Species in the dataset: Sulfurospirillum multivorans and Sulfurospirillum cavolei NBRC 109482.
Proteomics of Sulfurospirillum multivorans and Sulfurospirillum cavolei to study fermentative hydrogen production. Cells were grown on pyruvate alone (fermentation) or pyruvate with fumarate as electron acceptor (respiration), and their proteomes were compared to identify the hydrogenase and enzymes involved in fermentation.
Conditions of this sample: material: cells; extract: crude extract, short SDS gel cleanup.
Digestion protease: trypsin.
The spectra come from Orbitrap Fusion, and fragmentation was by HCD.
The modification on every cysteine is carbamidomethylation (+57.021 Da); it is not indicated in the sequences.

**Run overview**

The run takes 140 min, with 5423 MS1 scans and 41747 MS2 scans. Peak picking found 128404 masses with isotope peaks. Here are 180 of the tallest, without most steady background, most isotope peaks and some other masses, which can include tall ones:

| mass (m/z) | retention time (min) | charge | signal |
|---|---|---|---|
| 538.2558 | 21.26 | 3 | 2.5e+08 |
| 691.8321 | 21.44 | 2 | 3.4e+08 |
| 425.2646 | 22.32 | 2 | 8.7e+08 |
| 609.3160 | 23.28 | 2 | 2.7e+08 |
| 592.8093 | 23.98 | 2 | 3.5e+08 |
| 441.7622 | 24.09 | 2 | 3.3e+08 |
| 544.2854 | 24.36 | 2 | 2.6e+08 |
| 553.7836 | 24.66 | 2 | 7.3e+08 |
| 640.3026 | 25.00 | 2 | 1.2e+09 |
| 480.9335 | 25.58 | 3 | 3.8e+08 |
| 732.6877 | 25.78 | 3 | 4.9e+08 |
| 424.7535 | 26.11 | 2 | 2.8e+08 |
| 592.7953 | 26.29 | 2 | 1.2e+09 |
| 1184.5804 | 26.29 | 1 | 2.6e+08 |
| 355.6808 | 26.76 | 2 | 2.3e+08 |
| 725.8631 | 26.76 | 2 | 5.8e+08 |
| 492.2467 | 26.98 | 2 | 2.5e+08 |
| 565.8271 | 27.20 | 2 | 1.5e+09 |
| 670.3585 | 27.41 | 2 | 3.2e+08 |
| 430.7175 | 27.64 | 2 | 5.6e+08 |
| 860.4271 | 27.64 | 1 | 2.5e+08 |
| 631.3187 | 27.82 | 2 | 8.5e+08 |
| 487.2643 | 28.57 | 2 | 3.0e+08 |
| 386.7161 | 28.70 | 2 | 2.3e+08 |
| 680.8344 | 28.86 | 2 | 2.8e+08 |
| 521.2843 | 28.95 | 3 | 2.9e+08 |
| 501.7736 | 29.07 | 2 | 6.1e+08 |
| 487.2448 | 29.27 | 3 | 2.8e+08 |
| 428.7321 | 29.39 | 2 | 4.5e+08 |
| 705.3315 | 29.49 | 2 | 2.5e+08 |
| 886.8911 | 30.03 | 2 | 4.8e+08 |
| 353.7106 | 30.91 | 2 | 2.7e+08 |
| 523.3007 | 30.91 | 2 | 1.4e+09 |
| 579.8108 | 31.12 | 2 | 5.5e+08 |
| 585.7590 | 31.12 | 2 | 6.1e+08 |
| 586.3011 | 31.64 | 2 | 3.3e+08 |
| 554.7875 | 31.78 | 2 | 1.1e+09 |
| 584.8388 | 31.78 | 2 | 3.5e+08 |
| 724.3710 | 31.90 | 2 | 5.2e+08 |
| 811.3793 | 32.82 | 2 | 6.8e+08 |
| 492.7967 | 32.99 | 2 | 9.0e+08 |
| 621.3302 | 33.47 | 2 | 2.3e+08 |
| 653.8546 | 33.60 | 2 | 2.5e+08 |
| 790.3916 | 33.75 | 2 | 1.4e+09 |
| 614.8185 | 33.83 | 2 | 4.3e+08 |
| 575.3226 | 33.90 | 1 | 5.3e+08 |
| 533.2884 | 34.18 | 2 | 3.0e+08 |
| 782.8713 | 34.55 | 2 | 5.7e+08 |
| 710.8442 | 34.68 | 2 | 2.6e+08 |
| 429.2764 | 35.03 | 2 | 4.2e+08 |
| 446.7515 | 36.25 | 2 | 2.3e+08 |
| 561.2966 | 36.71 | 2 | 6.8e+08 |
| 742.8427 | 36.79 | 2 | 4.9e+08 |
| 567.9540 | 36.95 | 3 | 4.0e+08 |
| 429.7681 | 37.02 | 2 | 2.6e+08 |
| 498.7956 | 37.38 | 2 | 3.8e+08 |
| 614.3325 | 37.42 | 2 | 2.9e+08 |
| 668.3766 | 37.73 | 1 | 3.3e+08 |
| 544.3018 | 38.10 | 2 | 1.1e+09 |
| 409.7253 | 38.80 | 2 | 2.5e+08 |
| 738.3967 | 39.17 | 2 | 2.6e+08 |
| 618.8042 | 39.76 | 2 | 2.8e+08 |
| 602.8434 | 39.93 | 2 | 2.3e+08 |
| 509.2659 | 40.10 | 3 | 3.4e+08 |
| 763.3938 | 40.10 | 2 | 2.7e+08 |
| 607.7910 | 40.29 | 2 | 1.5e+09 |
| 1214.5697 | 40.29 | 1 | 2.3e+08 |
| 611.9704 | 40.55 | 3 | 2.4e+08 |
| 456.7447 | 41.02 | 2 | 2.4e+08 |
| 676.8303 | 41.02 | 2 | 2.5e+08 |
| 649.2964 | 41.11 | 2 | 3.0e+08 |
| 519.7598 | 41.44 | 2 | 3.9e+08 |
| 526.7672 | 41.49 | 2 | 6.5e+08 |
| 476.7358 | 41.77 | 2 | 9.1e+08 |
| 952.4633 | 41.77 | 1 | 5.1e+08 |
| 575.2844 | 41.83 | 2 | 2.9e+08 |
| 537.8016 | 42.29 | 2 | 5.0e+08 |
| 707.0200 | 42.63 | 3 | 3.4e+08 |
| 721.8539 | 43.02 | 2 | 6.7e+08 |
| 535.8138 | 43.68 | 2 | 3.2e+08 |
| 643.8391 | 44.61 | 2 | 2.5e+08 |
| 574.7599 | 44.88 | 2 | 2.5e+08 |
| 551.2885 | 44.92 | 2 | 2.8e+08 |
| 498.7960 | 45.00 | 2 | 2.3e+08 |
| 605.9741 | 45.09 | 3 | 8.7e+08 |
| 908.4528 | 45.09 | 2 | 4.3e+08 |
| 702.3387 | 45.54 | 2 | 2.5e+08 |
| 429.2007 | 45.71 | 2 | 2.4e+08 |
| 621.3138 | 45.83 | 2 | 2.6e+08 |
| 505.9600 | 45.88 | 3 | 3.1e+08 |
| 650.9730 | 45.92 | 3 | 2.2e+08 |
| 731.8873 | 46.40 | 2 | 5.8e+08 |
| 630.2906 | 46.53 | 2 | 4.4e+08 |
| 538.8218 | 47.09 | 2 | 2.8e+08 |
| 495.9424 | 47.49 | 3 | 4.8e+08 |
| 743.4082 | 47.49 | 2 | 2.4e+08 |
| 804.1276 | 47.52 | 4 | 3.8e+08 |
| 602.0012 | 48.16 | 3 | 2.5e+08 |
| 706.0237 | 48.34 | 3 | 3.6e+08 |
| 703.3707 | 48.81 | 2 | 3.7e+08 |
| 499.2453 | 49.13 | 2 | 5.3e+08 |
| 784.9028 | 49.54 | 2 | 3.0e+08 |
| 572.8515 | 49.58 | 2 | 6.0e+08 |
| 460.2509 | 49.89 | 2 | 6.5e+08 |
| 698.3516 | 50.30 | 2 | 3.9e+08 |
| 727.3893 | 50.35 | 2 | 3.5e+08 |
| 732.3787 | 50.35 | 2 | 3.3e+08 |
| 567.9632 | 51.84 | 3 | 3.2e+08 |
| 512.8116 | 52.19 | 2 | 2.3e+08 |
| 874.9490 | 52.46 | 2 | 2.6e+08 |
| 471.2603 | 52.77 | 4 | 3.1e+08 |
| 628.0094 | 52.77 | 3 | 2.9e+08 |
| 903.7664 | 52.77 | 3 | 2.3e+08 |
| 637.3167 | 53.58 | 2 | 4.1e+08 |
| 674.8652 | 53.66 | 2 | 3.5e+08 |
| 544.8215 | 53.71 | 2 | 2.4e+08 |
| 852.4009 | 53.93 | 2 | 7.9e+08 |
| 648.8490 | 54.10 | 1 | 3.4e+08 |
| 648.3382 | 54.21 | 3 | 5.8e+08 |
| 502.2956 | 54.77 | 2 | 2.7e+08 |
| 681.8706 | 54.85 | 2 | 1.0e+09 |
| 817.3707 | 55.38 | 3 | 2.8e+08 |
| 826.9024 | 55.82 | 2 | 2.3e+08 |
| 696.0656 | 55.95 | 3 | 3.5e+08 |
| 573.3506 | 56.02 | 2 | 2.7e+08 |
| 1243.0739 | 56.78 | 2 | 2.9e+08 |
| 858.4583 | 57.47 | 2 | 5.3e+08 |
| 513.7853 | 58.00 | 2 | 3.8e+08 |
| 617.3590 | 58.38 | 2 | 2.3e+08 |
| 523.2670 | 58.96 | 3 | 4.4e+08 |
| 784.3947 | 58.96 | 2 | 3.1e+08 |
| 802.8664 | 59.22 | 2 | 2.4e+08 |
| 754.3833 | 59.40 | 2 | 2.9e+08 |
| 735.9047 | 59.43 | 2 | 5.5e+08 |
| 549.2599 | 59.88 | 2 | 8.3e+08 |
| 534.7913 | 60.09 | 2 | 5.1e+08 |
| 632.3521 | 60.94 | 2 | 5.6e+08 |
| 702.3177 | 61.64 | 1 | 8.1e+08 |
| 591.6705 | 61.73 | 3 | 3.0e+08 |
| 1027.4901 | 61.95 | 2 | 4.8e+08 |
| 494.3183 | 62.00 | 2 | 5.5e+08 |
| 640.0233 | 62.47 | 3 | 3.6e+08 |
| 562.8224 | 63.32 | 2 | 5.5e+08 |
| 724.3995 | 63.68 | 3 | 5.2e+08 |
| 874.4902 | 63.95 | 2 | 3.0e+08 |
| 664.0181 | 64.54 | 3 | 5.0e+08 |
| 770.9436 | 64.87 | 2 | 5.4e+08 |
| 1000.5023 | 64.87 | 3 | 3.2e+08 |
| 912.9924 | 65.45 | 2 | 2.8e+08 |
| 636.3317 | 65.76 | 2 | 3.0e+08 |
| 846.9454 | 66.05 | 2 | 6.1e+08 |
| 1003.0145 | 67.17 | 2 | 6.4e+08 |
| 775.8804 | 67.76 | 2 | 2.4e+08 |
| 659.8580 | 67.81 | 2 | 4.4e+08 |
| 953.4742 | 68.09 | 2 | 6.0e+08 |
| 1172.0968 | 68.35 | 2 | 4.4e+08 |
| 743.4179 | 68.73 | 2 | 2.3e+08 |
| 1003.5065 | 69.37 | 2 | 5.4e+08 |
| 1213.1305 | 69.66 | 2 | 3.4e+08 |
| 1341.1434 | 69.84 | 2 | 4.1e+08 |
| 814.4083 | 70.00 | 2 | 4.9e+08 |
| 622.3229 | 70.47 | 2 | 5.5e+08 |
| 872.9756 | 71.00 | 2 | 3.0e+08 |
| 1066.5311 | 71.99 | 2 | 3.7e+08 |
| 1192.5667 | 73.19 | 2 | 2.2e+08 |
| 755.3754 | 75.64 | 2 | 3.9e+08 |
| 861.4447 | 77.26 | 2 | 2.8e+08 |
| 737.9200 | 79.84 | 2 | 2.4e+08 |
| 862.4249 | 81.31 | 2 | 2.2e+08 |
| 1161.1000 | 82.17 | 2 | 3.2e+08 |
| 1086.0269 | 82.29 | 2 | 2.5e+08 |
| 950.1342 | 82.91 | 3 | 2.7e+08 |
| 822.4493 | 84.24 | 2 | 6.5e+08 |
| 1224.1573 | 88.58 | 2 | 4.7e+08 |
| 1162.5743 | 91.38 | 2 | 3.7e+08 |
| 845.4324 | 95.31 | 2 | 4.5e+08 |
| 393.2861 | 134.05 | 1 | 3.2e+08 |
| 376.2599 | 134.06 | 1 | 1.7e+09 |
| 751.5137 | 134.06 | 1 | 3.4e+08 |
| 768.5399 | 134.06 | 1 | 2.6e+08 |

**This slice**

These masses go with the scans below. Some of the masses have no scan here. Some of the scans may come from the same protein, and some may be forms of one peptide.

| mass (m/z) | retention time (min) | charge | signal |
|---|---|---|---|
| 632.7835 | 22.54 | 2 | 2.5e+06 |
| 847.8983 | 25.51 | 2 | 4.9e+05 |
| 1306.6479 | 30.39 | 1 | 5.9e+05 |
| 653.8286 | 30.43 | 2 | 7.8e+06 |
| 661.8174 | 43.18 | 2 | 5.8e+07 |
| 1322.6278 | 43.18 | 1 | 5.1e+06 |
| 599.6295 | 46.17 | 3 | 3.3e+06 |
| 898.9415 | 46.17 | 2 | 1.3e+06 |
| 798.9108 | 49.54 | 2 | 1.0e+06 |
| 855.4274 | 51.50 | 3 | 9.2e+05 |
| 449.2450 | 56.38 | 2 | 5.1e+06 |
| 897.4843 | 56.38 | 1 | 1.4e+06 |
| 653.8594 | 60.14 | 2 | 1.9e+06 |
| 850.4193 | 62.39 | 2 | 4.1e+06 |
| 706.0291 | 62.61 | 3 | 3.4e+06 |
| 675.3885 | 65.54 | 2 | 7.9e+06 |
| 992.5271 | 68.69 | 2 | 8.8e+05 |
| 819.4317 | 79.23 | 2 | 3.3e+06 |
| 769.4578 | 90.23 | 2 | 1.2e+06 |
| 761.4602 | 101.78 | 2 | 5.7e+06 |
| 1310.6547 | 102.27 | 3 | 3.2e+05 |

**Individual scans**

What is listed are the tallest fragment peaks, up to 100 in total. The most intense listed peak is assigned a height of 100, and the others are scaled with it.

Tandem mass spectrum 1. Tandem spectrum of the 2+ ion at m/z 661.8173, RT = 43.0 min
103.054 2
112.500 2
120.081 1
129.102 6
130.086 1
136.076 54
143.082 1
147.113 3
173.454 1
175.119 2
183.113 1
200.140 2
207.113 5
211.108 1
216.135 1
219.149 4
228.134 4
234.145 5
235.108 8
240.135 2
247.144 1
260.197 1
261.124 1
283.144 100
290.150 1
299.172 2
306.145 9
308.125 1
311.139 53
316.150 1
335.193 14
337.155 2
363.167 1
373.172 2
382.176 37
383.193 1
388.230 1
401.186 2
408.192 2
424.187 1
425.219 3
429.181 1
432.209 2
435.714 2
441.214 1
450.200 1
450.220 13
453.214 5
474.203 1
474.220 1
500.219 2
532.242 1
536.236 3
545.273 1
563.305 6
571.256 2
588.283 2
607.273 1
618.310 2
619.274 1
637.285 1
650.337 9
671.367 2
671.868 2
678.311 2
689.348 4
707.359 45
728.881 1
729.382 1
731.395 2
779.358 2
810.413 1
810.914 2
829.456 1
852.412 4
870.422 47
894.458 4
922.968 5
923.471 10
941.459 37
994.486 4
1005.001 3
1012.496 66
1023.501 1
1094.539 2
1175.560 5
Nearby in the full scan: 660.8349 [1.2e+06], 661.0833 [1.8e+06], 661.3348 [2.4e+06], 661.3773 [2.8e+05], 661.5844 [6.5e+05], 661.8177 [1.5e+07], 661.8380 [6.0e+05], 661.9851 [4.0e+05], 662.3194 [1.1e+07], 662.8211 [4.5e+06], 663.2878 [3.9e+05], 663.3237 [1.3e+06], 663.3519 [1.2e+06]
Best match: FYAAYGSLDTSK [0.99]
Source protein: Hydrogenase-4 component E, membrane-subunit (hyfE, A0AA86E3B2)
Ions assigned:
m/z 120.081: immonium F
m/z 129.102: y1-H2O+
m/z 130.086: y1-NH3+
m/z 136.076: immonium Y
m/z 143.082: int(AA)
m/z 147.113: y1+
m/z 207.113: int(YA-CO)
m/z 216.135: y2-H2O+
m/z 234.145: y2+
m/z 235.108: int(YA)
m/z 283.144: a2+
m/z 306.145: int(YAA)
m/z 308.125: int(YGS)
m/z 311.139: b2+
m/z 316.150: int(SLD)
m/z 335.193: y3+
m/z 363.167: int(AAYG)
m/z 373.172: int(GSLD)
m/z 382.176: b3+
m/z 425.219: a4+
m/z 432.209: y4-H2O+
m/z 435.714: y8++
m/z 450.220: y4+
m/z 453.214: b4+
m/z 563.305: y5+
m/z 588.283: y11++
m/z 650.337: y6+
m/z 689.348: y7-H2O+
m/z 707.359: y7+
m/z 852.412: y8-H2O+
m/z 870.422: y8+
m/z 941.459: y9+
m/z 994.486: y10-H2O+
m/z 1012.496: y10+
m/z 1175.560: y11+

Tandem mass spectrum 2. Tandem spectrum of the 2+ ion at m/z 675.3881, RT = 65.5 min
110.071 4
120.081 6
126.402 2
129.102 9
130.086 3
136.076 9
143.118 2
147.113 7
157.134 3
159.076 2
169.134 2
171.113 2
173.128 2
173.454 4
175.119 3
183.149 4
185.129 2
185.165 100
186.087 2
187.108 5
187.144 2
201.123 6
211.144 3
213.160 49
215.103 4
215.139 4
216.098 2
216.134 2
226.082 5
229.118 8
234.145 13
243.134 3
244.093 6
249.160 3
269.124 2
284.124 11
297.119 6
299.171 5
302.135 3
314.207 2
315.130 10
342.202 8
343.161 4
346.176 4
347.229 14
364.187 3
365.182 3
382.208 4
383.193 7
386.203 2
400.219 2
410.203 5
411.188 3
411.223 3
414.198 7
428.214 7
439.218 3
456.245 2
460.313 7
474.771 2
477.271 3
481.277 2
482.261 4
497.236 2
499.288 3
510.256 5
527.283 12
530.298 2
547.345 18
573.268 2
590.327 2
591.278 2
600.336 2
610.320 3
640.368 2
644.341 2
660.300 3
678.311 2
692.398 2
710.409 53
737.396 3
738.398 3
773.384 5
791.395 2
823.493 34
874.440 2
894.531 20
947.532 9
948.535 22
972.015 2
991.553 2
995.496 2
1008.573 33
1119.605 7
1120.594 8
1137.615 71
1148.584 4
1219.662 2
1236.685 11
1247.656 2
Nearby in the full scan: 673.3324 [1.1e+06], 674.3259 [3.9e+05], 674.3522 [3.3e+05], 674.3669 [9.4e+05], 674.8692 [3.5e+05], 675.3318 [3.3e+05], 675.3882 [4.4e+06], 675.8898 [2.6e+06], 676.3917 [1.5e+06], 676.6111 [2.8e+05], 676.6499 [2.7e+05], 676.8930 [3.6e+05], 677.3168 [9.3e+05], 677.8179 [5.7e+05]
Best match: IVENAIYSILSK [0.99]
Source protein: Uncharacterized protein (SMUL_0030, A0AA86DWW9)
Ions assigned:
m/z 129.102: y1-H2O+
m/z 130.086: y1-NH3+
m/z 136.076: immonium Y
m/z 147.113: y1+
m/z 157.134: int(AI-CO)
m/z 173.128: int(SI-CO)
m/z 185.129: int(AI)
m/z 185.165: a2+
m/z 186.087: int(NA)
m/z 201.123: int(SI)
m/z 213.160: b2+
m/z 216.098: int(EN-CO)
m/z 216.134: y2-H2O+
m/z 226.082: int(EN-H2O)
m/z 229.118: int(VE)
m/z 234.145: y2+
m/z 244.093: int(EN)
m/z 297.119: int(ENA-H2O)
m/z 299.171: int(NAI)
m/z 314.207: a3+
m/z 315.130: int(ENA)
m/z 342.202: b3+
m/z 343.161: int(VEN)
m/z 346.176: int(IYS-H2O)
m/z 347.229: y3+
m/z 364.187: int(IYS)
m/z 414.198: int(VENA)
m/z 428.214: int(ENAI)
m/z 439.218: b4-NH3+
m/z 456.245: b4+
m/z 460.313: y4+
m/z 477.271: int(IYSI)
m/z 499.288: a5+
m/z 510.256: b5-NH3+
m/z 527.283: b5+
m/z 547.345: y5+
m/z 640.368: b6+
m/z 692.398: y6-H2O+
m/z 710.409: y6+
m/z 823.493: y7+
m/z 894.531: y8+
m/z 991.553: y9-NH3+
m/z 1008.573: y9+
m/z 1119.605: y10-H2O+
m/z 1120.594: y10-NH3+
m/z 1137.615: y10+
m/z 1219.662: y11-NH3+
m/z 1236.685: y11+

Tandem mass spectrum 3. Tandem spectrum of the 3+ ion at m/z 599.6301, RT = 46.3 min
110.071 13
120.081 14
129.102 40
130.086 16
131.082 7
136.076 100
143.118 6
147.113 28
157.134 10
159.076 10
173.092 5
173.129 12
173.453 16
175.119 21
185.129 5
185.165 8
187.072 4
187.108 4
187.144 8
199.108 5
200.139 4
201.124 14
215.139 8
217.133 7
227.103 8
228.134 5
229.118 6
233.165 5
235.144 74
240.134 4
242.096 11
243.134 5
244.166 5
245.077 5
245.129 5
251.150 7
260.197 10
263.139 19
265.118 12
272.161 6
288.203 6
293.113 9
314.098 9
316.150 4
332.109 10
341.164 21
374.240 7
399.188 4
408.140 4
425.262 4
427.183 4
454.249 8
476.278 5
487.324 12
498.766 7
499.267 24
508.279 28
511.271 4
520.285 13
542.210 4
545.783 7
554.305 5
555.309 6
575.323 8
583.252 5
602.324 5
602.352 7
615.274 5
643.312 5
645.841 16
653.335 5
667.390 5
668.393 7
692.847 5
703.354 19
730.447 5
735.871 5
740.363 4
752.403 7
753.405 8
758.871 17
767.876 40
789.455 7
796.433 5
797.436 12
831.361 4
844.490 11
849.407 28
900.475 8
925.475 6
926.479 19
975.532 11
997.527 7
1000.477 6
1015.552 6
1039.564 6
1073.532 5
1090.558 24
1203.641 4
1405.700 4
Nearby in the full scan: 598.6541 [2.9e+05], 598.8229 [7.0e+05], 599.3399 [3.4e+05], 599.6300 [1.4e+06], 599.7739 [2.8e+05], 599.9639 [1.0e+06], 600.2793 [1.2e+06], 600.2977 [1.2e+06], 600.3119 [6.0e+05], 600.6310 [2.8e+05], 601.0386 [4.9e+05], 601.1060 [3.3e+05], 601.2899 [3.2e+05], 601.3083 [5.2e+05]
Best match: VYEDSIDMNKDLNLK [0.99]
Source protein: Uncharacterized protein (SMUL_0030, A0AA86DWW9)
Ions assigned:
m/z 129.102: y1-H2O+
m/z 130.086: y1-NH3+
m/z 136.076: immonium Y
m/z 147.113: y1+
m/z 173.129: int(SI-CO)
m/z 200.139: int(LN-CO)
m/z 201.124: int(SI)
m/z 228.134: int(LN)
m/z 229.118: int(ID)
m/z 235.144: a2+
m/z 244.166: y4++
m/z 245.077: int(ED)
m/z 245.129: b2-H2O+
m/z 260.197: y2+
m/z 263.139: b2+
m/z 265.118: int(YE-CO)
m/z 293.113: int(YE)
m/z 314.098: int(EDS-H2O)
m/z 316.150: int(DSI)
m/z 332.109: int(EDS)
m/z 374.240: y3+
m/z 408.140: int(YED)
m/z 487.324: y4+
m/z 545.783: y9++
m/z 602.324: y10++
m/z 602.352: y5+
m/z 645.841: y11++
m/z 703.354: y12++
m/z 730.447: y6+
m/z 758.871: y13-H2O++
m/z 767.876: y13++
m/z 844.490: y7+
m/z 849.407: y14++
m/z 975.532: y8+
m/z 1073.532: y9-NH3+
m/z 1090.558: y9+
m/z 1203.641: y10+
m/z 1405.700: y12+

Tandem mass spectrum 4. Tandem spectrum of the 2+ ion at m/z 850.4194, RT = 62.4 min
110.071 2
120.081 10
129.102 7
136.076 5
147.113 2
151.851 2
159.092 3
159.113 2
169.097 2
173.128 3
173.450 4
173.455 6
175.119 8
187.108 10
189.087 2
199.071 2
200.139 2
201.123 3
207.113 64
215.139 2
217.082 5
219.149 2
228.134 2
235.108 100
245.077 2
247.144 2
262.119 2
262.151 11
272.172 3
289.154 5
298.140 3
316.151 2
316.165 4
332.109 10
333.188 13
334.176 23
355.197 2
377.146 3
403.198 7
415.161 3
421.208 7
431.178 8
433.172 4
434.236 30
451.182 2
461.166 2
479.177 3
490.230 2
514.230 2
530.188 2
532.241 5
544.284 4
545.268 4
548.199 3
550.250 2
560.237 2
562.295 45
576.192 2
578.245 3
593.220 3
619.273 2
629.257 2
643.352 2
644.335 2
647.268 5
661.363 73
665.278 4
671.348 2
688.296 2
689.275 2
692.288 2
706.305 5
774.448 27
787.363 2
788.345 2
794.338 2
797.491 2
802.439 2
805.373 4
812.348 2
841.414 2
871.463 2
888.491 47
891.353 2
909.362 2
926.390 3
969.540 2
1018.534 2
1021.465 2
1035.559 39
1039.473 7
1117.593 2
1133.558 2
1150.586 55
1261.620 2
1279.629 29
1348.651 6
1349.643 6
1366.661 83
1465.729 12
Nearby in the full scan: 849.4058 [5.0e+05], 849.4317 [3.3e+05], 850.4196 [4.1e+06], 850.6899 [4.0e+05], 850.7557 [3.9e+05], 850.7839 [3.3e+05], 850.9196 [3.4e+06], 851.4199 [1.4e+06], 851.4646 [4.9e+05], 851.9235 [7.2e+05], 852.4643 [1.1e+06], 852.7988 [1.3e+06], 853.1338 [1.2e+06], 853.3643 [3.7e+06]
Best match: SFVSEDFNIVQTASR [0.99]
Source protein: Uncharacterized protein (SMUL_0030, A0AA86DWW9)
Ions assigned:
m/z 120.081: immonium F
m/z 159.113: int(VS-CO)
m/z 169.097: int(VS-H2O)
m/z 175.119: y1+
m/z 187.108: int(VS)
m/z 189.087: int(SE-CO)
m/z 199.071: int(SE-H2O)
m/z 200.139: int(NI-CO)
m/z 207.113: a2+
m/z 217.082: int(SE)
m/z 219.149: int(FV-CO)
m/z 228.134: int(NI)
m/z 235.108: b2+
m/z 245.077: int(ED)
m/z 247.144: int(FV)
m/z 262.119: int(FN)
m/z 262.151: y2+
m/z 298.140: int(VSE-H2O)
m/z 316.151: int(VSE)
m/z 316.165: b3-H2O+
m/z 332.109: int(SED)
m/z 333.188: y3+
m/z 334.176: b3+
m/z 377.146: int(DFN)
m/z 403.198: b4-H2O+
m/z 421.208: b4+
m/z 431.178: int(VSED)
m/z 434.236: y4+
m/z 479.177: int(SEDF)
m/z 490.230: int(DFNI)
m/z 532.241: b5-H2O+
m/z 544.284: y5-H2O+
m/z 545.268: y5-NH3+
m/z 550.250: b5+
m/z 562.295: y5+
m/z 643.352: y6-H2O+
m/z 644.335: y6-NH3+
m/z 647.268: b6-H2O+
m/z 661.363: y6+
m/z 665.278: b6+
m/z 774.448: y7+
m/z 794.338: b7-H2O+
m/z 812.348: b7+
m/z 841.414: p-H2O++
m/z 871.463: y8-NH3+
m/z 888.491: y8+
m/z 909.362: b8-NH3+
m/z 926.390: b8+
m/z 1018.534: y9-NH3+
m/z 1021.465: b9-H2O+
m/z 1035.559: y9+
m/z 1039.473: b9+
m/z 1133.558: y10-NH3+
m/z 1150.586: y10+
m/z 1261.620: y11-H2O+
m/z 1279.629: y11+
m/z 1348.651: y12-H2O+
m/z 1349.643: b12-H2O+
m/z 1366.661: y12+
m/z 1465.729: y13+

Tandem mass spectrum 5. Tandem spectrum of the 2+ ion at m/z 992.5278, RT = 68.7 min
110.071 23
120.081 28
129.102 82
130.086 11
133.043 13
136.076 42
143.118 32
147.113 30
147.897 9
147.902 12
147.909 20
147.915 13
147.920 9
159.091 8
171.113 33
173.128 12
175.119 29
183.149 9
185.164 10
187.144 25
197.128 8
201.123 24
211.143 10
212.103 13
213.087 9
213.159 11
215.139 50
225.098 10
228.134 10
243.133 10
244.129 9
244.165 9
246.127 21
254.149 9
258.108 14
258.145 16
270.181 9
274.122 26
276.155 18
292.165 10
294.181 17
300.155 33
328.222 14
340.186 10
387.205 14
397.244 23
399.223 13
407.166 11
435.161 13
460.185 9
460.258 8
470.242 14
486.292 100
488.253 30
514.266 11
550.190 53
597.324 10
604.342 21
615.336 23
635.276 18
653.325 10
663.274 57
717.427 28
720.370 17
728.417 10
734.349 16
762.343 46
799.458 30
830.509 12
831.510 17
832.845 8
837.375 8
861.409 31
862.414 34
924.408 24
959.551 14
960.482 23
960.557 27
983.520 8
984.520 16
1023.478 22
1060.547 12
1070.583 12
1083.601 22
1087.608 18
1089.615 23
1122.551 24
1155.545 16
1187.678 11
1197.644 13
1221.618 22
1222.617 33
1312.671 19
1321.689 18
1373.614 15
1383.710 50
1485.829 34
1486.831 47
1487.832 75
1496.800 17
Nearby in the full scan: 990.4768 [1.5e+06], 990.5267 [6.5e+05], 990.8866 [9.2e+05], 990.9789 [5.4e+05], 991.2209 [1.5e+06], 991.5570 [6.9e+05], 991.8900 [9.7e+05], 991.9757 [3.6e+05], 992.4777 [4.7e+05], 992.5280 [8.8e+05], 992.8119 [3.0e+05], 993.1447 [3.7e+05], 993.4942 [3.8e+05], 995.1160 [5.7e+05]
Best match: TLICIADNGGGIALEPIEK [0.99]
Source protein: histidine kinase (SMUL_2571, A0AA86E3G8)
Ions assigned:
m/z 129.102: y1-H2O+
m/z 130.086: y1-NH3+
m/z 133.043: immonium C(cam)
m/z 147.113: y1+
m/z 187.144: a2+
m/z 197.128: b2-H2O+
m/z 215.139: b2+
m/z 228.134: int(GGI)
m/z 258.145: y2-H2O+
m/z 276.155: y2+
m/z 300.155: int(IAD)
m/z 328.222: b3+
m/z 340.186: int(LEP)
m/z 387.205: int(LIC)
m/z 460.185: int(CIAD)
m/z 460.258: a4+
m/z 470.242: b4-H2O+
m/z 486.292: y4+
m/z 488.253: b4+
m/z 597.324: y5-H2O+
m/z 615.336: y5+
m/z 728.417: y6+
m/z 799.458: y7+
m/z 983.520: p-H2O++
m/z 1083.601: y11+
m/z 1197.644: y12+
m/z 1312.671: y13+
m/z 1383.710: y14+
m/z 1496.800: y15+

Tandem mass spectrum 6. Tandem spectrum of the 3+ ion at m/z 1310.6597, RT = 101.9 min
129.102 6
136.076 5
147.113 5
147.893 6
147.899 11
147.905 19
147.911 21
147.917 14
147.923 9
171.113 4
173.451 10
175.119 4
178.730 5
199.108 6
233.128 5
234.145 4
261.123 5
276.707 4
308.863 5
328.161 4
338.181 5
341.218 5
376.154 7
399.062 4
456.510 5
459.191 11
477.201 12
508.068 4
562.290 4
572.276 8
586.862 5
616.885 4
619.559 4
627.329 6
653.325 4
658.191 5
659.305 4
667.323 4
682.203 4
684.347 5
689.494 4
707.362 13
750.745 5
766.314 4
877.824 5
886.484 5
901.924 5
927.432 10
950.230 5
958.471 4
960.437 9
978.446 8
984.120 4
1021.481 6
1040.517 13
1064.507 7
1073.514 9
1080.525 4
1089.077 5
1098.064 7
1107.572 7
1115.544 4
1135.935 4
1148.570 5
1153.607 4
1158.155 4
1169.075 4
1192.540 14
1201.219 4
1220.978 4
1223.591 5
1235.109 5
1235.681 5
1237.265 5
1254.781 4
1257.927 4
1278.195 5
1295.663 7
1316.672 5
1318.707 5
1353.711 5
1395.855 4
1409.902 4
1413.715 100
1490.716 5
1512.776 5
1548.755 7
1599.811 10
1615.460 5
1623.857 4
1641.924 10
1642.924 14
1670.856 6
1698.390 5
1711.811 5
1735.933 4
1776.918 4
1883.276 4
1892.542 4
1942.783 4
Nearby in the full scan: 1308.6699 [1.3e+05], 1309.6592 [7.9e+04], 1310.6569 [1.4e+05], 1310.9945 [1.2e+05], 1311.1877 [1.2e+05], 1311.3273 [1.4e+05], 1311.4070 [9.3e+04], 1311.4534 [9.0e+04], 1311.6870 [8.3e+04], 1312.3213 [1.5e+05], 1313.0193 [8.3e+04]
Best match: GKEPEWFFGNPTVVNNVETIASVPYIINEGFAAYR with an M+1 precursor [0.90]
Source protein: NADH-ubiquinone oxidoreductase chain F (nuoF, A0AA86AL03)
Ions assigned:
m/z 136.076: immonium Y
m/z 175.119: y1+
m/z 328.161: int(VNN)
m/z 338.181: y2+
m/z 341.218: int(IIN)
m/z 627.329: y5+
m/z 667.323: y6-NH3+
m/z 684.347: y6+
m/z 707.362: y12++
m/z 927.432: y8+
m/z 958.471: b17++
m/z 1021.481: b8+
m/z 1040.517: y9+
m/z 1064.507: b19-H2O++
m/z 1073.514: b19++
m/z 1153.607: y10+
m/z 1192.540: b10+
m/z 1316.672: y11+
m/z 1413.715: y12+
m/z 1512.776: y13+
m/z 1599.811: y14+
m/z 1670.856: y15+

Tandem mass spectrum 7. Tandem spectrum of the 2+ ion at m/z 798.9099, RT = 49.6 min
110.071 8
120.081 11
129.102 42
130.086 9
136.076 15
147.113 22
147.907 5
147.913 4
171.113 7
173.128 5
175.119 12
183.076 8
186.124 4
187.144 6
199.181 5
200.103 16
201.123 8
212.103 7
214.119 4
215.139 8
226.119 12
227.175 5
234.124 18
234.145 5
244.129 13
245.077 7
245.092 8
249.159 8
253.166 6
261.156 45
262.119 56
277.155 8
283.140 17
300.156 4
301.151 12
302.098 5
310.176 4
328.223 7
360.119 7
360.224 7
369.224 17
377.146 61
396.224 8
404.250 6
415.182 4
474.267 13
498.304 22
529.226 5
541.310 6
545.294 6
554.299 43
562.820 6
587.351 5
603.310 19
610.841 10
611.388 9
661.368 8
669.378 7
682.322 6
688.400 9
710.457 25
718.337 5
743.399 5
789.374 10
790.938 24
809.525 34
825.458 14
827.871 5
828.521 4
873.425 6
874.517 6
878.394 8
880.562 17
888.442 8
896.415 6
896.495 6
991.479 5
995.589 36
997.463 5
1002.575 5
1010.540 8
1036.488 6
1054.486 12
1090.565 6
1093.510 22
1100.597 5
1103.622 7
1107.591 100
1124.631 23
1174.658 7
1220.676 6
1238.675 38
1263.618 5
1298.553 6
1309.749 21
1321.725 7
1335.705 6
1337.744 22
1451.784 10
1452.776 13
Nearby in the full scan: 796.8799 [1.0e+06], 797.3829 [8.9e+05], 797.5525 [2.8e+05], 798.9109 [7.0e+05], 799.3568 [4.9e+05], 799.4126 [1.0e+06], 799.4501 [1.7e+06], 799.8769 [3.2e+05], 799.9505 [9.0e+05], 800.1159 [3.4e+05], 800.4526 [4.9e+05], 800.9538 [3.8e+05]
Best match: NFDIPNAHTLEVAR [0.99]
Source protein: NADH-ubiquinone oxidoreductase chain F (nuoF, A0AA86AL03)
Ions assigned:
m/z 110.071: immonium H
m/z 120.081: immonium F
m/z 175.119: y1+
m/z 234.124: a2+
m/z 245.092: b2-NH3+
m/z 262.119: b2+
m/z 283.140: int(PNA)
m/z 300.156: int(EVA)
m/z 360.119: b3-NH3+
m/z 377.146: b3+
m/z 396.224: int(IPNA)
m/z 474.267: y4+
m/z 545.294: y10-H2O++
m/z 554.299: y10++
m/z 587.351: y5+
m/z 610.841: y11++
m/z 688.400: y6+
m/z 825.458: y7+
m/z 896.495: y8+
m/z 1010.540: y9+
m/z 1090.565: y10-NH3+
m/z 1107.591: y10+
m/z 1220.676: y11+
m/z 1335.705: y12+

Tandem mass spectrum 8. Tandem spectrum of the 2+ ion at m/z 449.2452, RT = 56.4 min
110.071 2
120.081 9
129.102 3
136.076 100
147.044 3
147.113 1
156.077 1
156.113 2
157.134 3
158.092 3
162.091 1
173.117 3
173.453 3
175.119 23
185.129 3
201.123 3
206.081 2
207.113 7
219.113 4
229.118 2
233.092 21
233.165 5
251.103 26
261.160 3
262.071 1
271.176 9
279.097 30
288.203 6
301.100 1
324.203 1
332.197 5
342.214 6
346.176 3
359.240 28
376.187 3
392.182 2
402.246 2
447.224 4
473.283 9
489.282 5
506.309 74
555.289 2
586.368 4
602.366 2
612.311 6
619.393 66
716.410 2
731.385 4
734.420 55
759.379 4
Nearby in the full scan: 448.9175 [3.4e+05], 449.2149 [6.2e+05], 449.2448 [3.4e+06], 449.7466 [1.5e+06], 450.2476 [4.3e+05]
Best match: YDIFAIR [0.99]
Source protein: Uncharacterized protein (SMUL_0030, A0AA86DWW9)
Ions assigned:
m/z 120.081: immonium F
m/z 136.076: immonium Y
m/z 157.134: int(AI-CO)
m/z 158.092: y1-NH3+
m/z 175.119: y1+
m/z 185.129: int(AI)
m/z 201.123: int(DI-CO)
m/z 219.113: int(FA)
m/z 229.118: int(DI)
m/z 233.165: int(IF-CO)
m/z 251.103: a2+
m/z 261.160: int(IF)
m/z 271.176: y2-NH3+
m/z 279.097: b2+
m/z 288.203: y2+
m/z 332.197: int(IFA)
m/z 342.214: y3-NH3+
m/z 359.240: y3+
m/z 376.187: int(DIF)
m/z 392.182: b3+
m/z 447.224: int(DIFA)
m/z 489.282: y4-NH3+
m/z 506.309: y4+
m/z 602.366: y5-NH3+
m/z 619.393: y5+
m/z 716.410: y6-H2O+
m/z 734.420: y6+

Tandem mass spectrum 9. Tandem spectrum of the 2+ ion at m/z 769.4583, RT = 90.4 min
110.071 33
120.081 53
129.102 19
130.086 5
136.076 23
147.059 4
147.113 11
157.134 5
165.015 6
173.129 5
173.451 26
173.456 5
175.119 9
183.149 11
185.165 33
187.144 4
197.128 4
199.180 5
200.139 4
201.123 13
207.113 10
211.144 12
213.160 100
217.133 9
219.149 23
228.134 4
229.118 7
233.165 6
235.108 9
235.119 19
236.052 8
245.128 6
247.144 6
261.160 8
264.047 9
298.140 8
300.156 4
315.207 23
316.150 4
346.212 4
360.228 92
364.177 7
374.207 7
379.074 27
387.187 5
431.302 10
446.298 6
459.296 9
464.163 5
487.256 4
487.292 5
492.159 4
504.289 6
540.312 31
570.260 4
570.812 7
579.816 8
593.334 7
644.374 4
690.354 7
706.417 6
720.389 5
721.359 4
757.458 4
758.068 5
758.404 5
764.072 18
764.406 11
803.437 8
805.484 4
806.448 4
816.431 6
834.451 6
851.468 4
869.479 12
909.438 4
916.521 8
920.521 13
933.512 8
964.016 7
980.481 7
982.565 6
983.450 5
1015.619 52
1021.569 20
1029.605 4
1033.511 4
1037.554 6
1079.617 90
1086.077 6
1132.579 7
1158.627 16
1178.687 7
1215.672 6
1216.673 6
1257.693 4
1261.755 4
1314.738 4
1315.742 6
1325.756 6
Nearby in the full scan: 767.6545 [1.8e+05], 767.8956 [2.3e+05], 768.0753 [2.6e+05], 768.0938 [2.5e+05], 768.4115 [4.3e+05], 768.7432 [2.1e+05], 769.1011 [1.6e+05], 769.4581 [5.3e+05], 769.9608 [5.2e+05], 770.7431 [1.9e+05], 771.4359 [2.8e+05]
Best match: VLFVPLYLM(+15.99)SLVK [0.99]
Source protein: Hydrogenase-4 component E, membrane-subunit (hyfE, A0AA86E3B2)
Ions assigned:
m/z 120.081: immonium F
m/z 129.102: y1-H2O+
m/z 130.086: y1-NH3+
m/z 136.076: immonium Y
m/z 147.113: y1+
m/z 173.129: int(SL-CO)
m/z 183.149: int(PL-CO)
m/z 185.165: a2+
m/z 197.128: int(VP)
m/z 201.123: int(SL)
m/z 211.144: int(PL)
m/z 213.160: b2+
m/z 219.149: int(FV-CO)
m/z 233.165: int(LF-CO)
m/z 247.144: int(FV)
m/z 261.160: int(LF)
m/z 360.228: b3+
m/z 374.207: int(PLY)
m/z 431.302: a4+
m/z 446.298: y4+
m/z 459.296: b4+
m/z 487.292: int(PLYL)
m/z 540.312: y9++
m/z 593.334: y5+
m/z 706.417: y6+
m/z 721.359: int(PLYLM(+15.99)S)
m/z 805.484: y7-CH4SO+
m/z 851.468: y7-H2O+
m/z 869.479: y7+
m/z 982.565: y8+
m/z 1015.619: y9-CH4SO+
m/z 1079.617: y9+
m/z 1178.687: y10+
m/z 1261.755: y11-CH4SO+
m/z 1325.756: y11+

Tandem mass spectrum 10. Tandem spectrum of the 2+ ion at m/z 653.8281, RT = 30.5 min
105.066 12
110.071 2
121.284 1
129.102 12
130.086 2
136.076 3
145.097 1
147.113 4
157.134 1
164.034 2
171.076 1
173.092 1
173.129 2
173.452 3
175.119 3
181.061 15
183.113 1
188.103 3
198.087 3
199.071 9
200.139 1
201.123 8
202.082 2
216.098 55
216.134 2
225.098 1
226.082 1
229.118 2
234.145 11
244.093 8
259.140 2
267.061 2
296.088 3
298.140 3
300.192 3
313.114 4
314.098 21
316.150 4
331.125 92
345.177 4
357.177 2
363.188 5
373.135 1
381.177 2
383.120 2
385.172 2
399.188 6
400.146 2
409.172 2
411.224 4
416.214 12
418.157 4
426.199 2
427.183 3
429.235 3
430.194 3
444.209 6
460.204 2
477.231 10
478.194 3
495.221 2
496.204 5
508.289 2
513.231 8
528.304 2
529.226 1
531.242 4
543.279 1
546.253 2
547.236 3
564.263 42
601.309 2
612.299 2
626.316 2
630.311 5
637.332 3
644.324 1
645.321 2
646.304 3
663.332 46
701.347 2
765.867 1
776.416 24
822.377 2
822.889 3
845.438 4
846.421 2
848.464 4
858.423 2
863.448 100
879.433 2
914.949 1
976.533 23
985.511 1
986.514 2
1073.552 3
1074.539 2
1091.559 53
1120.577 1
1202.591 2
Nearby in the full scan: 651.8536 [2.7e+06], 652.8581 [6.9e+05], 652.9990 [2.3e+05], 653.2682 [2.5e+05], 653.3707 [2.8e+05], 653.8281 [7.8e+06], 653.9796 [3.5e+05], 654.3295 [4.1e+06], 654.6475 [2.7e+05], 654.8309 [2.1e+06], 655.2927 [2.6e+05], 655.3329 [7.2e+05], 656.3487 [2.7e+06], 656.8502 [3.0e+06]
Best match: SQDISIVSNESK [0.99]
Source protein: Uncharacterized protein (SMUL_0030, A0AA86DWW9)
Ions assigned:
m/z 129.102: y1-H2O+
m/z 130.086: y1-NH3+
m/z 147.113: y1+
m/z 173.129: int(IS-CO)
m/z 183.113: int(IS-H2O)
m/z 188.103: a2+
m/z 198.087: b2-H2O+
m/z 199.071: b2-NH3+
m/z 201.123: int(IS)
m/z 202.082: int(SN)
m/z 216.098: b2+
m/z 216.134: y2-H2O+
m/z 229.118: int(DI)
m/z 234.145: y2+
m/z 244.093: int(QD)
m/z 298.140: int(DIS-H2O)
m/z 300.192: int(SIV)
m/z 313.114: b3-H2O+
m/z 314.098: b3-NH3+
m/z 316.150: int(DIS)
m/z 331.125: b3+
m/z 345.177: y3-H2O+
m/z 357.177: int(QDI)
m/z 363.188: y3+
m/z 416.214: a4+
m/z 418.157: int(SNES)
m/z 426.199: b4-H2O+
m/z 427.183: b4-NH3+
m/z 429.235: int(DISI)
m/z 430.194: int(VSNE)
m/z 444.209: b4+
m/z 460.204: y4-NH3+
m/z 477.231: y4+
m/z 513.231: b5-H2O+
m/z 531.242: b5+
m/z 546.253: y5-H2O+
m/z 547.236: y5-NH3+
m/z 564.263: y5+
m/z 601.309: y11-H2O++
m/z 626.316: b6-H2O+
m/z 644.324: b6+
m/z 645.321: p-NH3++
m/z 646.304: y6-NH3+
m/z 663.332: y6+
m/z 776.416: y7+
m/z 845.438: y8-H2O+
m/z 846.421: y8-NH3+
m/z 863.448: y8+
m/z 976.533: y9+
m/z 1073.552: y10-H2O+
m/z 1074.539: y10-NH3+
m/z 1091.559: y10+
m/z 1202.591: y11-NH3+

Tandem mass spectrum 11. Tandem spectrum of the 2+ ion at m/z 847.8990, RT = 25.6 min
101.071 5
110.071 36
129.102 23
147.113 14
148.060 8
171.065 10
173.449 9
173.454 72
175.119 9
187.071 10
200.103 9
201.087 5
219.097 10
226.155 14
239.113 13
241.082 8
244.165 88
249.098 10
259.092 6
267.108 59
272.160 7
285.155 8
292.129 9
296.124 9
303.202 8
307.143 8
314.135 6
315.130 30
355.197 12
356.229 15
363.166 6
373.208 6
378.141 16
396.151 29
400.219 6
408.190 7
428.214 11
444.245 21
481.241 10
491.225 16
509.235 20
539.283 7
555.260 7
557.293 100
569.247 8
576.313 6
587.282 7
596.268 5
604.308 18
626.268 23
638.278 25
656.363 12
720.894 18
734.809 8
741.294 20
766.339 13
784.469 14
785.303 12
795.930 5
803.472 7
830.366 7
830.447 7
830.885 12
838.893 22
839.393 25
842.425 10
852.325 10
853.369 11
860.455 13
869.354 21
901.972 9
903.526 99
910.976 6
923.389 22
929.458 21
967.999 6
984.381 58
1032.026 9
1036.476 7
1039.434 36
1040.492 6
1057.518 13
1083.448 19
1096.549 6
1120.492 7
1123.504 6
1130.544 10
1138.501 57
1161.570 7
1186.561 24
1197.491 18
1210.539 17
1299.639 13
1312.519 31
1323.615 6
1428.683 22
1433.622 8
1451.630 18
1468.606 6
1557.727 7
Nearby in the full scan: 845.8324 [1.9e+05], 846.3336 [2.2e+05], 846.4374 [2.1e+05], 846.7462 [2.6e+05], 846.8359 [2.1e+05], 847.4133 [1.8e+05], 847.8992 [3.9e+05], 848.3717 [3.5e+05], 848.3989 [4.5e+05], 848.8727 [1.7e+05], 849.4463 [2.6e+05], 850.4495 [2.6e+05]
Best match: HEEIEQSGEVPSEPK [0.99]
Source protein: histidine kinase (SMUL_2571, A0AA86E3G8)
Ions assigned:
m/z 101.071: immonium Q
m/z 110.071: immonium H
m/z 129.102: y1-H2O+
m/z 147.113: y1+
m/z 187.071: int(GE)
m/z 226.155: y2-H2O+
m/z 239.113: a2+
m/z 241.082: int(EE-H2O)
m/z 244.165: y2+
m/z 249.098: b2-H2O+
m/z 259.092: int(EE)
m/z 267.108: b2+
m/z 296.124: int(PSE-H2O)
m/z 314.135: int(PSE)
m/z 355.197: y3-H2O+
m/z 373.208: y3+
m/z 378.141: b3-H2O+
m/z 396.151: b3+
m/z 481.241: a4+
m/z 491.225: b4-H2O+
m/z 509.235: b4+
m/z 539.283: y5-H2O+
m/z 557.293: y5+
m/z 638.278: b5+
m/z 656.363: y6+
m/z 766.339: b6+
m/z 838.893: p-H2O++
m/z 839.393: p-H2O++ iso1
m/z 842.425: y8+
m/z 853.369: b7+
m/z 929.458: y9+
m/z 1039.434: b9+
m/z 1040.492: y10-NH3+
m/z 1057.518: y10+
m/z 1120.492: b10-H2O+
m/z 1138.501: b10+
m/z 1186.561: y11+
m/z 1299.639: y12+
m/z 1428.683: y13+
m/z 1433.622: b13-H2O+
m/z 1451.630: b13+
m/z 1557.727: y14+

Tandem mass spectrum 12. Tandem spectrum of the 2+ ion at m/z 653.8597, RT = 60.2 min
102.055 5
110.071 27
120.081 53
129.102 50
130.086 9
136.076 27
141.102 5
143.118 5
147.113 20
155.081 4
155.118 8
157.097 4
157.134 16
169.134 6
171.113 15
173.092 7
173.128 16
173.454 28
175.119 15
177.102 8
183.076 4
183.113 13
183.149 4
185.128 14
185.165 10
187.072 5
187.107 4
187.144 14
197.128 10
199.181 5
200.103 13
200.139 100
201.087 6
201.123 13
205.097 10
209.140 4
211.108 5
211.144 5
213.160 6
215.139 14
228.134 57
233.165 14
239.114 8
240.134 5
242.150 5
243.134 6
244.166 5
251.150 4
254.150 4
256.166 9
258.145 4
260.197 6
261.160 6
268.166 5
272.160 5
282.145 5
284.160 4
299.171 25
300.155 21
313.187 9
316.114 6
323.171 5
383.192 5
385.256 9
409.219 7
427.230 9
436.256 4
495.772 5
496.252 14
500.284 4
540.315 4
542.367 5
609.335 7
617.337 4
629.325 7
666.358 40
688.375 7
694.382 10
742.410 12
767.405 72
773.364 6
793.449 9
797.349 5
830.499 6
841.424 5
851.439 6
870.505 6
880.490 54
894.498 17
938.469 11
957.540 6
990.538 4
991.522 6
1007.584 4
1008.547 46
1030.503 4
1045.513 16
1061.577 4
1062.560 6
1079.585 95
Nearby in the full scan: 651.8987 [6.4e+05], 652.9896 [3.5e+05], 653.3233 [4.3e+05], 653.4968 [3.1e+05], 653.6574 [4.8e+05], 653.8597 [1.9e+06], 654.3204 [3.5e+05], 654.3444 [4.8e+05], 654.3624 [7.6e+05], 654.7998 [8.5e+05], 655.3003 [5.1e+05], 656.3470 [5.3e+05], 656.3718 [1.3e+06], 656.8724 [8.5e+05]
Best match: NIAQLTGLSSFR [0.99]
Source protein: histidine kinase (SMUL_2571, A0AA86E3G8)
Ions assigned:
m/z 120.081: immonium F
m/z 143.118: int(GL-CO)
m/z 157.134: int(IA-CO)
m/z 171.113: int(GL)
m/z 173.128: int(LS-CO)
m/z 175.119: y1+
m/z 183.113: int(LS-H2O)
m/z 185.128: int(IA)
m/z 187.144: int(LT-CO)
m/z 197.128: int(LT-H2O)
m/z 200.103: int(AQ)
m/z 200.139: a2+
m/z 201.123: int(LS)
m/z 211.108: b2-NH3+
m/z 215.139: int(LT)
m/z 228.134: b2+
m/z 240.134: int(GLS-H2O)
m/z 242.150: int(QL)
m/z 254.150: int(LTG-H2O)
m/z 258.145: int(GLS)
m/z 272.160: int(LTG)
m/z 282.145: b3-NH3+
m/z 299.171: b3+
m/z 313.187: int(IAQ)
m/z 409.219: y3+
m/z 427.230: b4+
m/z 495.772: y9-H2O++
m/z 496.252: y4+
m/z 540.315: b5+
m/z 609.335: y5+
m/z 666.358: y6+
m/z 767.405: y7+
m/z 793.449: b8-H2O+
m/z 880.490: y8+
m/z 990.538: y9-H2O+
m/z 991.522: y9-NH3+
m/z 1008.547: y9+
m/z 1061.577: y10-H2O+
m/z 1062.560: y10-NH3+
m/z 1079.585: y10+

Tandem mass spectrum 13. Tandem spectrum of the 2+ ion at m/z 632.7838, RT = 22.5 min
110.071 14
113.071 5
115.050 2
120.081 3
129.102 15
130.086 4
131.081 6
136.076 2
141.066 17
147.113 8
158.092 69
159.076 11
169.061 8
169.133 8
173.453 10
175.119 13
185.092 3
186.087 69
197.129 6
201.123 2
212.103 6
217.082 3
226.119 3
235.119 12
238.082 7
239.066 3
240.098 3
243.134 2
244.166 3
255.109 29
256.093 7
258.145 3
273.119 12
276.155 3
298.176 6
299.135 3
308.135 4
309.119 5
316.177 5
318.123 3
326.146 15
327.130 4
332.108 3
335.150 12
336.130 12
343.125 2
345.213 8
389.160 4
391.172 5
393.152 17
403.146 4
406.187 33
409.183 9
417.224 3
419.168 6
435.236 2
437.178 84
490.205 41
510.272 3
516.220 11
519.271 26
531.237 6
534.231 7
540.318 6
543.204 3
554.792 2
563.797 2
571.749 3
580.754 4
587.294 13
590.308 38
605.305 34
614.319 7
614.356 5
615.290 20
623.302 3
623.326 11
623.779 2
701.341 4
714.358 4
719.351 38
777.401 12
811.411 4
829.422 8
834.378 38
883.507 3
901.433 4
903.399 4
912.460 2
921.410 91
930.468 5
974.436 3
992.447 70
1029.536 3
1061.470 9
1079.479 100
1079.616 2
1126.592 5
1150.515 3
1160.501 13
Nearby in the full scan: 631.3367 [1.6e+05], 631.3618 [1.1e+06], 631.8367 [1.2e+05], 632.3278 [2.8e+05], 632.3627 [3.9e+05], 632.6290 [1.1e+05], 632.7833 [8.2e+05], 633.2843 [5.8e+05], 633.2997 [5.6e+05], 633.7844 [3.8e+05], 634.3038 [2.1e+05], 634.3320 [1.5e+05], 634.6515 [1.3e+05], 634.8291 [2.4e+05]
Best match: NASASDEALACR [0.99]
Source protein: tRNA (5-methylaminomethyl-2-thiouridylate)-methyltransferase (SMUL_2724, A0AA86E0N9)
Ions assigned:
m/z 131.081: int(AS-CO)
m/z 141.066: int(AS-H2O)
m/z 158.092: a2+
m/z 159.076: int(AS)
m/z 169.061: b2-NH3+
m/z 175.119: y1+
m/z 186.087: b2+
m/z 255.109: b3-H2O+
m/z 256.093: b3-NH3+
m/z 273.119: b3+
m/z 318.123: y2-NH3+
m/z 326.146: b4-H2O+
m/z 327.130: b4-NH3+
m/z 332.108: int(SDE)
m/z 335.150: y2+
m/z 389.160: y3-NH3+
m/z 403.146: int(ASDE)
m/z 406.187: y3+
m/z 409.183: y7-NH3++
m/z 519.271: y4+
m/z 531.237: y10-H2O++
m/z 590.308: y5+
m/z 623.779: p-H2O++
m/z 701.341: y6-H2O+
m/z 719.351: y6+
m/z 834.378: y7+
m/z 903.399: y8-H2O+
m/z 921.410: y8+
m/z 974.436: y9-H2O+
m/z 992.447: y9+
m/z 1061.470: y10-H2O+
m/z 1079.479: y10+
m/z 1150.515: y11+

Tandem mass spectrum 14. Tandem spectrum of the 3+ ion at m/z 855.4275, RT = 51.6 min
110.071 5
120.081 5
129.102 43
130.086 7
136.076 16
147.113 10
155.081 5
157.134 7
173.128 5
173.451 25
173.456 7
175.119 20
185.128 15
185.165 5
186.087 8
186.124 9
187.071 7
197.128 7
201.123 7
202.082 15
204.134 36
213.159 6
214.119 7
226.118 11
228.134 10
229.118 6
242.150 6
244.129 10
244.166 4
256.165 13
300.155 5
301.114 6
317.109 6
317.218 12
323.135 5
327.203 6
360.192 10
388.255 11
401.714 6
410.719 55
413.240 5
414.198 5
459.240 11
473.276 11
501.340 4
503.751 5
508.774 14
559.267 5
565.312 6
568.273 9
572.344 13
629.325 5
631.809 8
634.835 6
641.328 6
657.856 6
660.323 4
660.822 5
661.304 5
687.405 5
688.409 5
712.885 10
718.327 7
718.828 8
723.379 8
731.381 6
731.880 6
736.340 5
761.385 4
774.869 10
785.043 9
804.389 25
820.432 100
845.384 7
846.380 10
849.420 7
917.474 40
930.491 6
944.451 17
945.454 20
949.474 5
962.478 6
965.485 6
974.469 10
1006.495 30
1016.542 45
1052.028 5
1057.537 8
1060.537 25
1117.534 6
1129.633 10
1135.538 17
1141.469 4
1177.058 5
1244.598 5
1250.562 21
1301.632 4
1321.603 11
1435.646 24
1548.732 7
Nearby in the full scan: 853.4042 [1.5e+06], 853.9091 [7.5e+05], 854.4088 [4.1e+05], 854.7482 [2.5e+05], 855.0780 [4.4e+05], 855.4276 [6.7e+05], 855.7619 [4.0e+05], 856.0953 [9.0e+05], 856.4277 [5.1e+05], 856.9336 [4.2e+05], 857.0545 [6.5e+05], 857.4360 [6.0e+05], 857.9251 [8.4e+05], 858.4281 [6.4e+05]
Best match: NSDKPVYLVINADEGEPGTFKDR [0.99]
Source protein: NADH-ubiquinone oxidoreductase chain F (nuoF, A0AA86AL03)
Ions assigned:
m/z 120.081: immonium F
m/z 136.076: immonium Y
m/z 155.081: int(PG)
m/z 175.119: y1+
m/z 185.165: int(LV-CO)
m/z 186.087: int(NA)
m/z 187.071: int(AD)
m/z 197.128: int(PV)
m/z 202.082: b2+
m/z 213.159: int(LV)
m/z 228.134: int(IN)
m/z 244.129: int(DK)
m/z 301.114: int(NAD)
m/z 317.109: b3+
m/z 327.203: int(VIN)
m/z 360.192: int(PVY)
m/z 401.714: y7-H2O++
m/z 410.719: y7++
m/z 414.198: int(INAD)
m/z 459.240: b8++
m/z 473.276: int(PVYL)
m/z 503.751: y9++
m/z 508.774: b9++
m/z 559.267: y10-H2O++
m/z 565.312: y4+
m/z 568.273: y10++
m/z 572.344: int(PVYLV)
m/z 641.328: b6+
m/z 657.856: b12++
m/z 661.304: y12++
m/z 718.327: y13++
m/z 718.828: y13++ iso1
m/z 723.379: y6+
m/z 774.869: y14++
m/z 804.389: b7+
m/z 820.432: y7+
m/z 849.420: p-H2O+++
m/z 917.474: b8+
m/z 949.474: y8+
m/z 962.478: y17++
m/z 1006.495: y9+
m/z 1016.542: b9+
m/z 1052.028: y19-NH3++
m/z 1060.537: y19++
m/z 1117.534: y10-H2O+
m/z 1129.633: b10+
m/z 1135.538: y10+
m/z 1250.562: y11+
m/z 1321.603: y12+
m/z 1435.646: y13+
m/z 1548.732: y14+
Another precursor seems to contribute: KGDMVEAGGVIADGPSM(+15.99)DQGELAIGK (3+), giving y1+ 147.113, b2+ 186.124, y2+ 204.134, y3+ 317.218, y4+ 388.255, y5+ 501.340, y7+ 687.405, b9+ 845.384, y9+ 930.491, b10+ 944.451, b11+ 1057.537

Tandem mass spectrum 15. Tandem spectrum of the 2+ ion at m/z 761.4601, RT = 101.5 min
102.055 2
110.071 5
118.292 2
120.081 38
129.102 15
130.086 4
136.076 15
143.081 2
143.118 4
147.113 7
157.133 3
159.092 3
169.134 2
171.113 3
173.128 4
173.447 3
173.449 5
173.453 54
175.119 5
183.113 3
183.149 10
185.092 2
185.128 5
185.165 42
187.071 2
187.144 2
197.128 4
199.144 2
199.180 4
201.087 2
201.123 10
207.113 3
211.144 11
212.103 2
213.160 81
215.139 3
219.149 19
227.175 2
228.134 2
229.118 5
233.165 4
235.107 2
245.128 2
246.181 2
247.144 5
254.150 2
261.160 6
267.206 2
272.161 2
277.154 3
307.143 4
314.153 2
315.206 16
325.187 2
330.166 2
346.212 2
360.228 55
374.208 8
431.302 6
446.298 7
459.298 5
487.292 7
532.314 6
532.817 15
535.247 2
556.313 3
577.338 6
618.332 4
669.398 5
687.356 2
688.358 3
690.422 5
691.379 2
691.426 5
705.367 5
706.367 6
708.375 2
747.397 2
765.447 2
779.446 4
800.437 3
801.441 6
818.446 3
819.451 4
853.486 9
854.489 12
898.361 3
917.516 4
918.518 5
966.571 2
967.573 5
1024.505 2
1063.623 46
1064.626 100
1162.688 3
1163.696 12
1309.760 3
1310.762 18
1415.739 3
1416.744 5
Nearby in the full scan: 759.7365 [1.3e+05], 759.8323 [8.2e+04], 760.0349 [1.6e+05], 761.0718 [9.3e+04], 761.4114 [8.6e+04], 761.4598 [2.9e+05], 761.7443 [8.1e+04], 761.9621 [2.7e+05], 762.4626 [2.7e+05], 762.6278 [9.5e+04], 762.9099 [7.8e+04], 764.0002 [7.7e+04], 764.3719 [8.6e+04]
Against scan 9, this peptide measures about 16.00 Da lighter. The peaks in common include scan 9's b2+, b3+, b4+, y1+ and y4+. Moved by the same mass: that scan's y5+ to 577.338, y6+ to 690.422, y7+ to 853.486, y8+ to 966.571, y9+ to 1063.623.
Best match: VLFVPLYLMSLVK [0.99]
Source protein: Hydrogenase-4 component E, membrane-subunit (hyfE, A0AA86E3B2)
Ions assigned:
m/z 120.081: immonium F
m/z 129.102: y1-H2O+
m/z 130.086: y1-NH3+
m/z 136.076: immonium Y
m/z 147.113: y1+
m/z 185.165: a2+
m/z 213.160: b2+
m/z 246.181: y2+
m/z 360.228: b3+
m/z 374.208: int(PLY)
m/z 431.302: a4+
m/z 446.298: y4+
m/z 459.298: b4+
m/z 487.292: int(PLYL)
m/z 532.314: y9++
m/z 577.338: y5+
m/z 618.332: int(PLYLM)
m/z 690.422: y6+
m/z 705.367: int(PLYLMS)
m/z 853.486: y7+
m/z 966.571: y8+
m/z 1063.623: y9+
m/z 1162.688: y10+
m/z 1309.760: y11+

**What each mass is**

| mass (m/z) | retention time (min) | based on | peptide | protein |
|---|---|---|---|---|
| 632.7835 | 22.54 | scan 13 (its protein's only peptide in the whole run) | NASASDEALACR | tRNA (5-methylaminomethyl-2-thiouridylate)-methyltransferase (A0AA86E0N9) (rests on one peptide) |
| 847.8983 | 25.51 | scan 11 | HEEIEQSGEVPSEPK | histidine kinase (A0AA86E3G8) |
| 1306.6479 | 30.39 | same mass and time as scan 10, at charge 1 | SQDISIVSNESK | Uncharacterized protein (A0AA86DWW9) |
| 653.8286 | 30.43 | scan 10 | SQDISIVSNESK | Uncharacterized protein (A0AA86DWW9) |
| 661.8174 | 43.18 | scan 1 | FYAAYGSLDTSK | hyfE |
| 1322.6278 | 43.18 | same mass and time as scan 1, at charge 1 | FYAAYGSLDTSK | hyfE |
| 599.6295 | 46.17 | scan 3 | VYEDSIDMNKDLNLK | Uncharacterized protein (A0AA86DWW9) |
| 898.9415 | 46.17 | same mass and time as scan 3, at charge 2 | VYEDSIDMNKDLNLK | Uncharacterized protein (A0AA86DWW9) |
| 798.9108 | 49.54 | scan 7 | NFDIPNAHTLEVAR | nuoF |
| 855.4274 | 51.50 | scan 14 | NSDKPVYLVINADEGEPGTFKDR | nuoF |
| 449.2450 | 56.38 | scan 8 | YDIFAIR | Uncharacterized protein (A0AA86DWW9) |
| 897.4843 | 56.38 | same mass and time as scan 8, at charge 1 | YDIFAIR | Uncharacterized protein (A0AA86DWW9) |
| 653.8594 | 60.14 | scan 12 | NIAQLTGLSSFR | histidine kinase (A0AA86E3G8) |
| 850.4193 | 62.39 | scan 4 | SFVSEDFNIVQTASR | Uncharacterized protein (A0AA86DWW9) |
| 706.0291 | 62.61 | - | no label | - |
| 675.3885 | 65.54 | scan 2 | IVENAIYSILSK | Uncharacterized protein (A0AA86DWW9) |
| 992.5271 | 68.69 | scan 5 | TLICIADNGGGIALEPIEK | histidine kinase (A0AA86E3G8) |
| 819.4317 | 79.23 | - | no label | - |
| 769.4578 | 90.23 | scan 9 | VLFVPLYLM(+15.99)SLVK | hyfE |
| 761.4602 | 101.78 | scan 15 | VLFVPLYLMSLVK | hyfE |
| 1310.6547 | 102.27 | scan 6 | GKEPEWFFGNPTVVNNVETIASVPYIINEGFAAYR with an M+1 precursor | nuoF |

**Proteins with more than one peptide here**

- Scans 1, 9 and 15: 2 peptides of Hydrogenase-4 component E, membrane-subunit (hyfE, A0AA86E3B2). These scans cover residues 69-81 and 200-211 of its 217 residues.
- Scans 2, 3, 4, 8 and 10: 5 peptides of Uncharacterized protein (SMUL_0030, A0AA86DWW9). These scans cover residues 41-52, 85-99, 143-157, 162-168 and 185-196 of its 200 residues.
- Scans 5, 11 and 12: 3 peptides of histidine kinase (SMUL_2571, A0AA86E3G8). These scans cover residues 98-109, 142-156 and 494-512 of its 561 residues.
- Scans 6, 7 and 14: 3 peptides of NADH-ubiquinone oxidoreductase chain F (nuoF, A0AA86AL03). These scans cover residues 9-22, 70-92 and 193-227 of its 414 residues.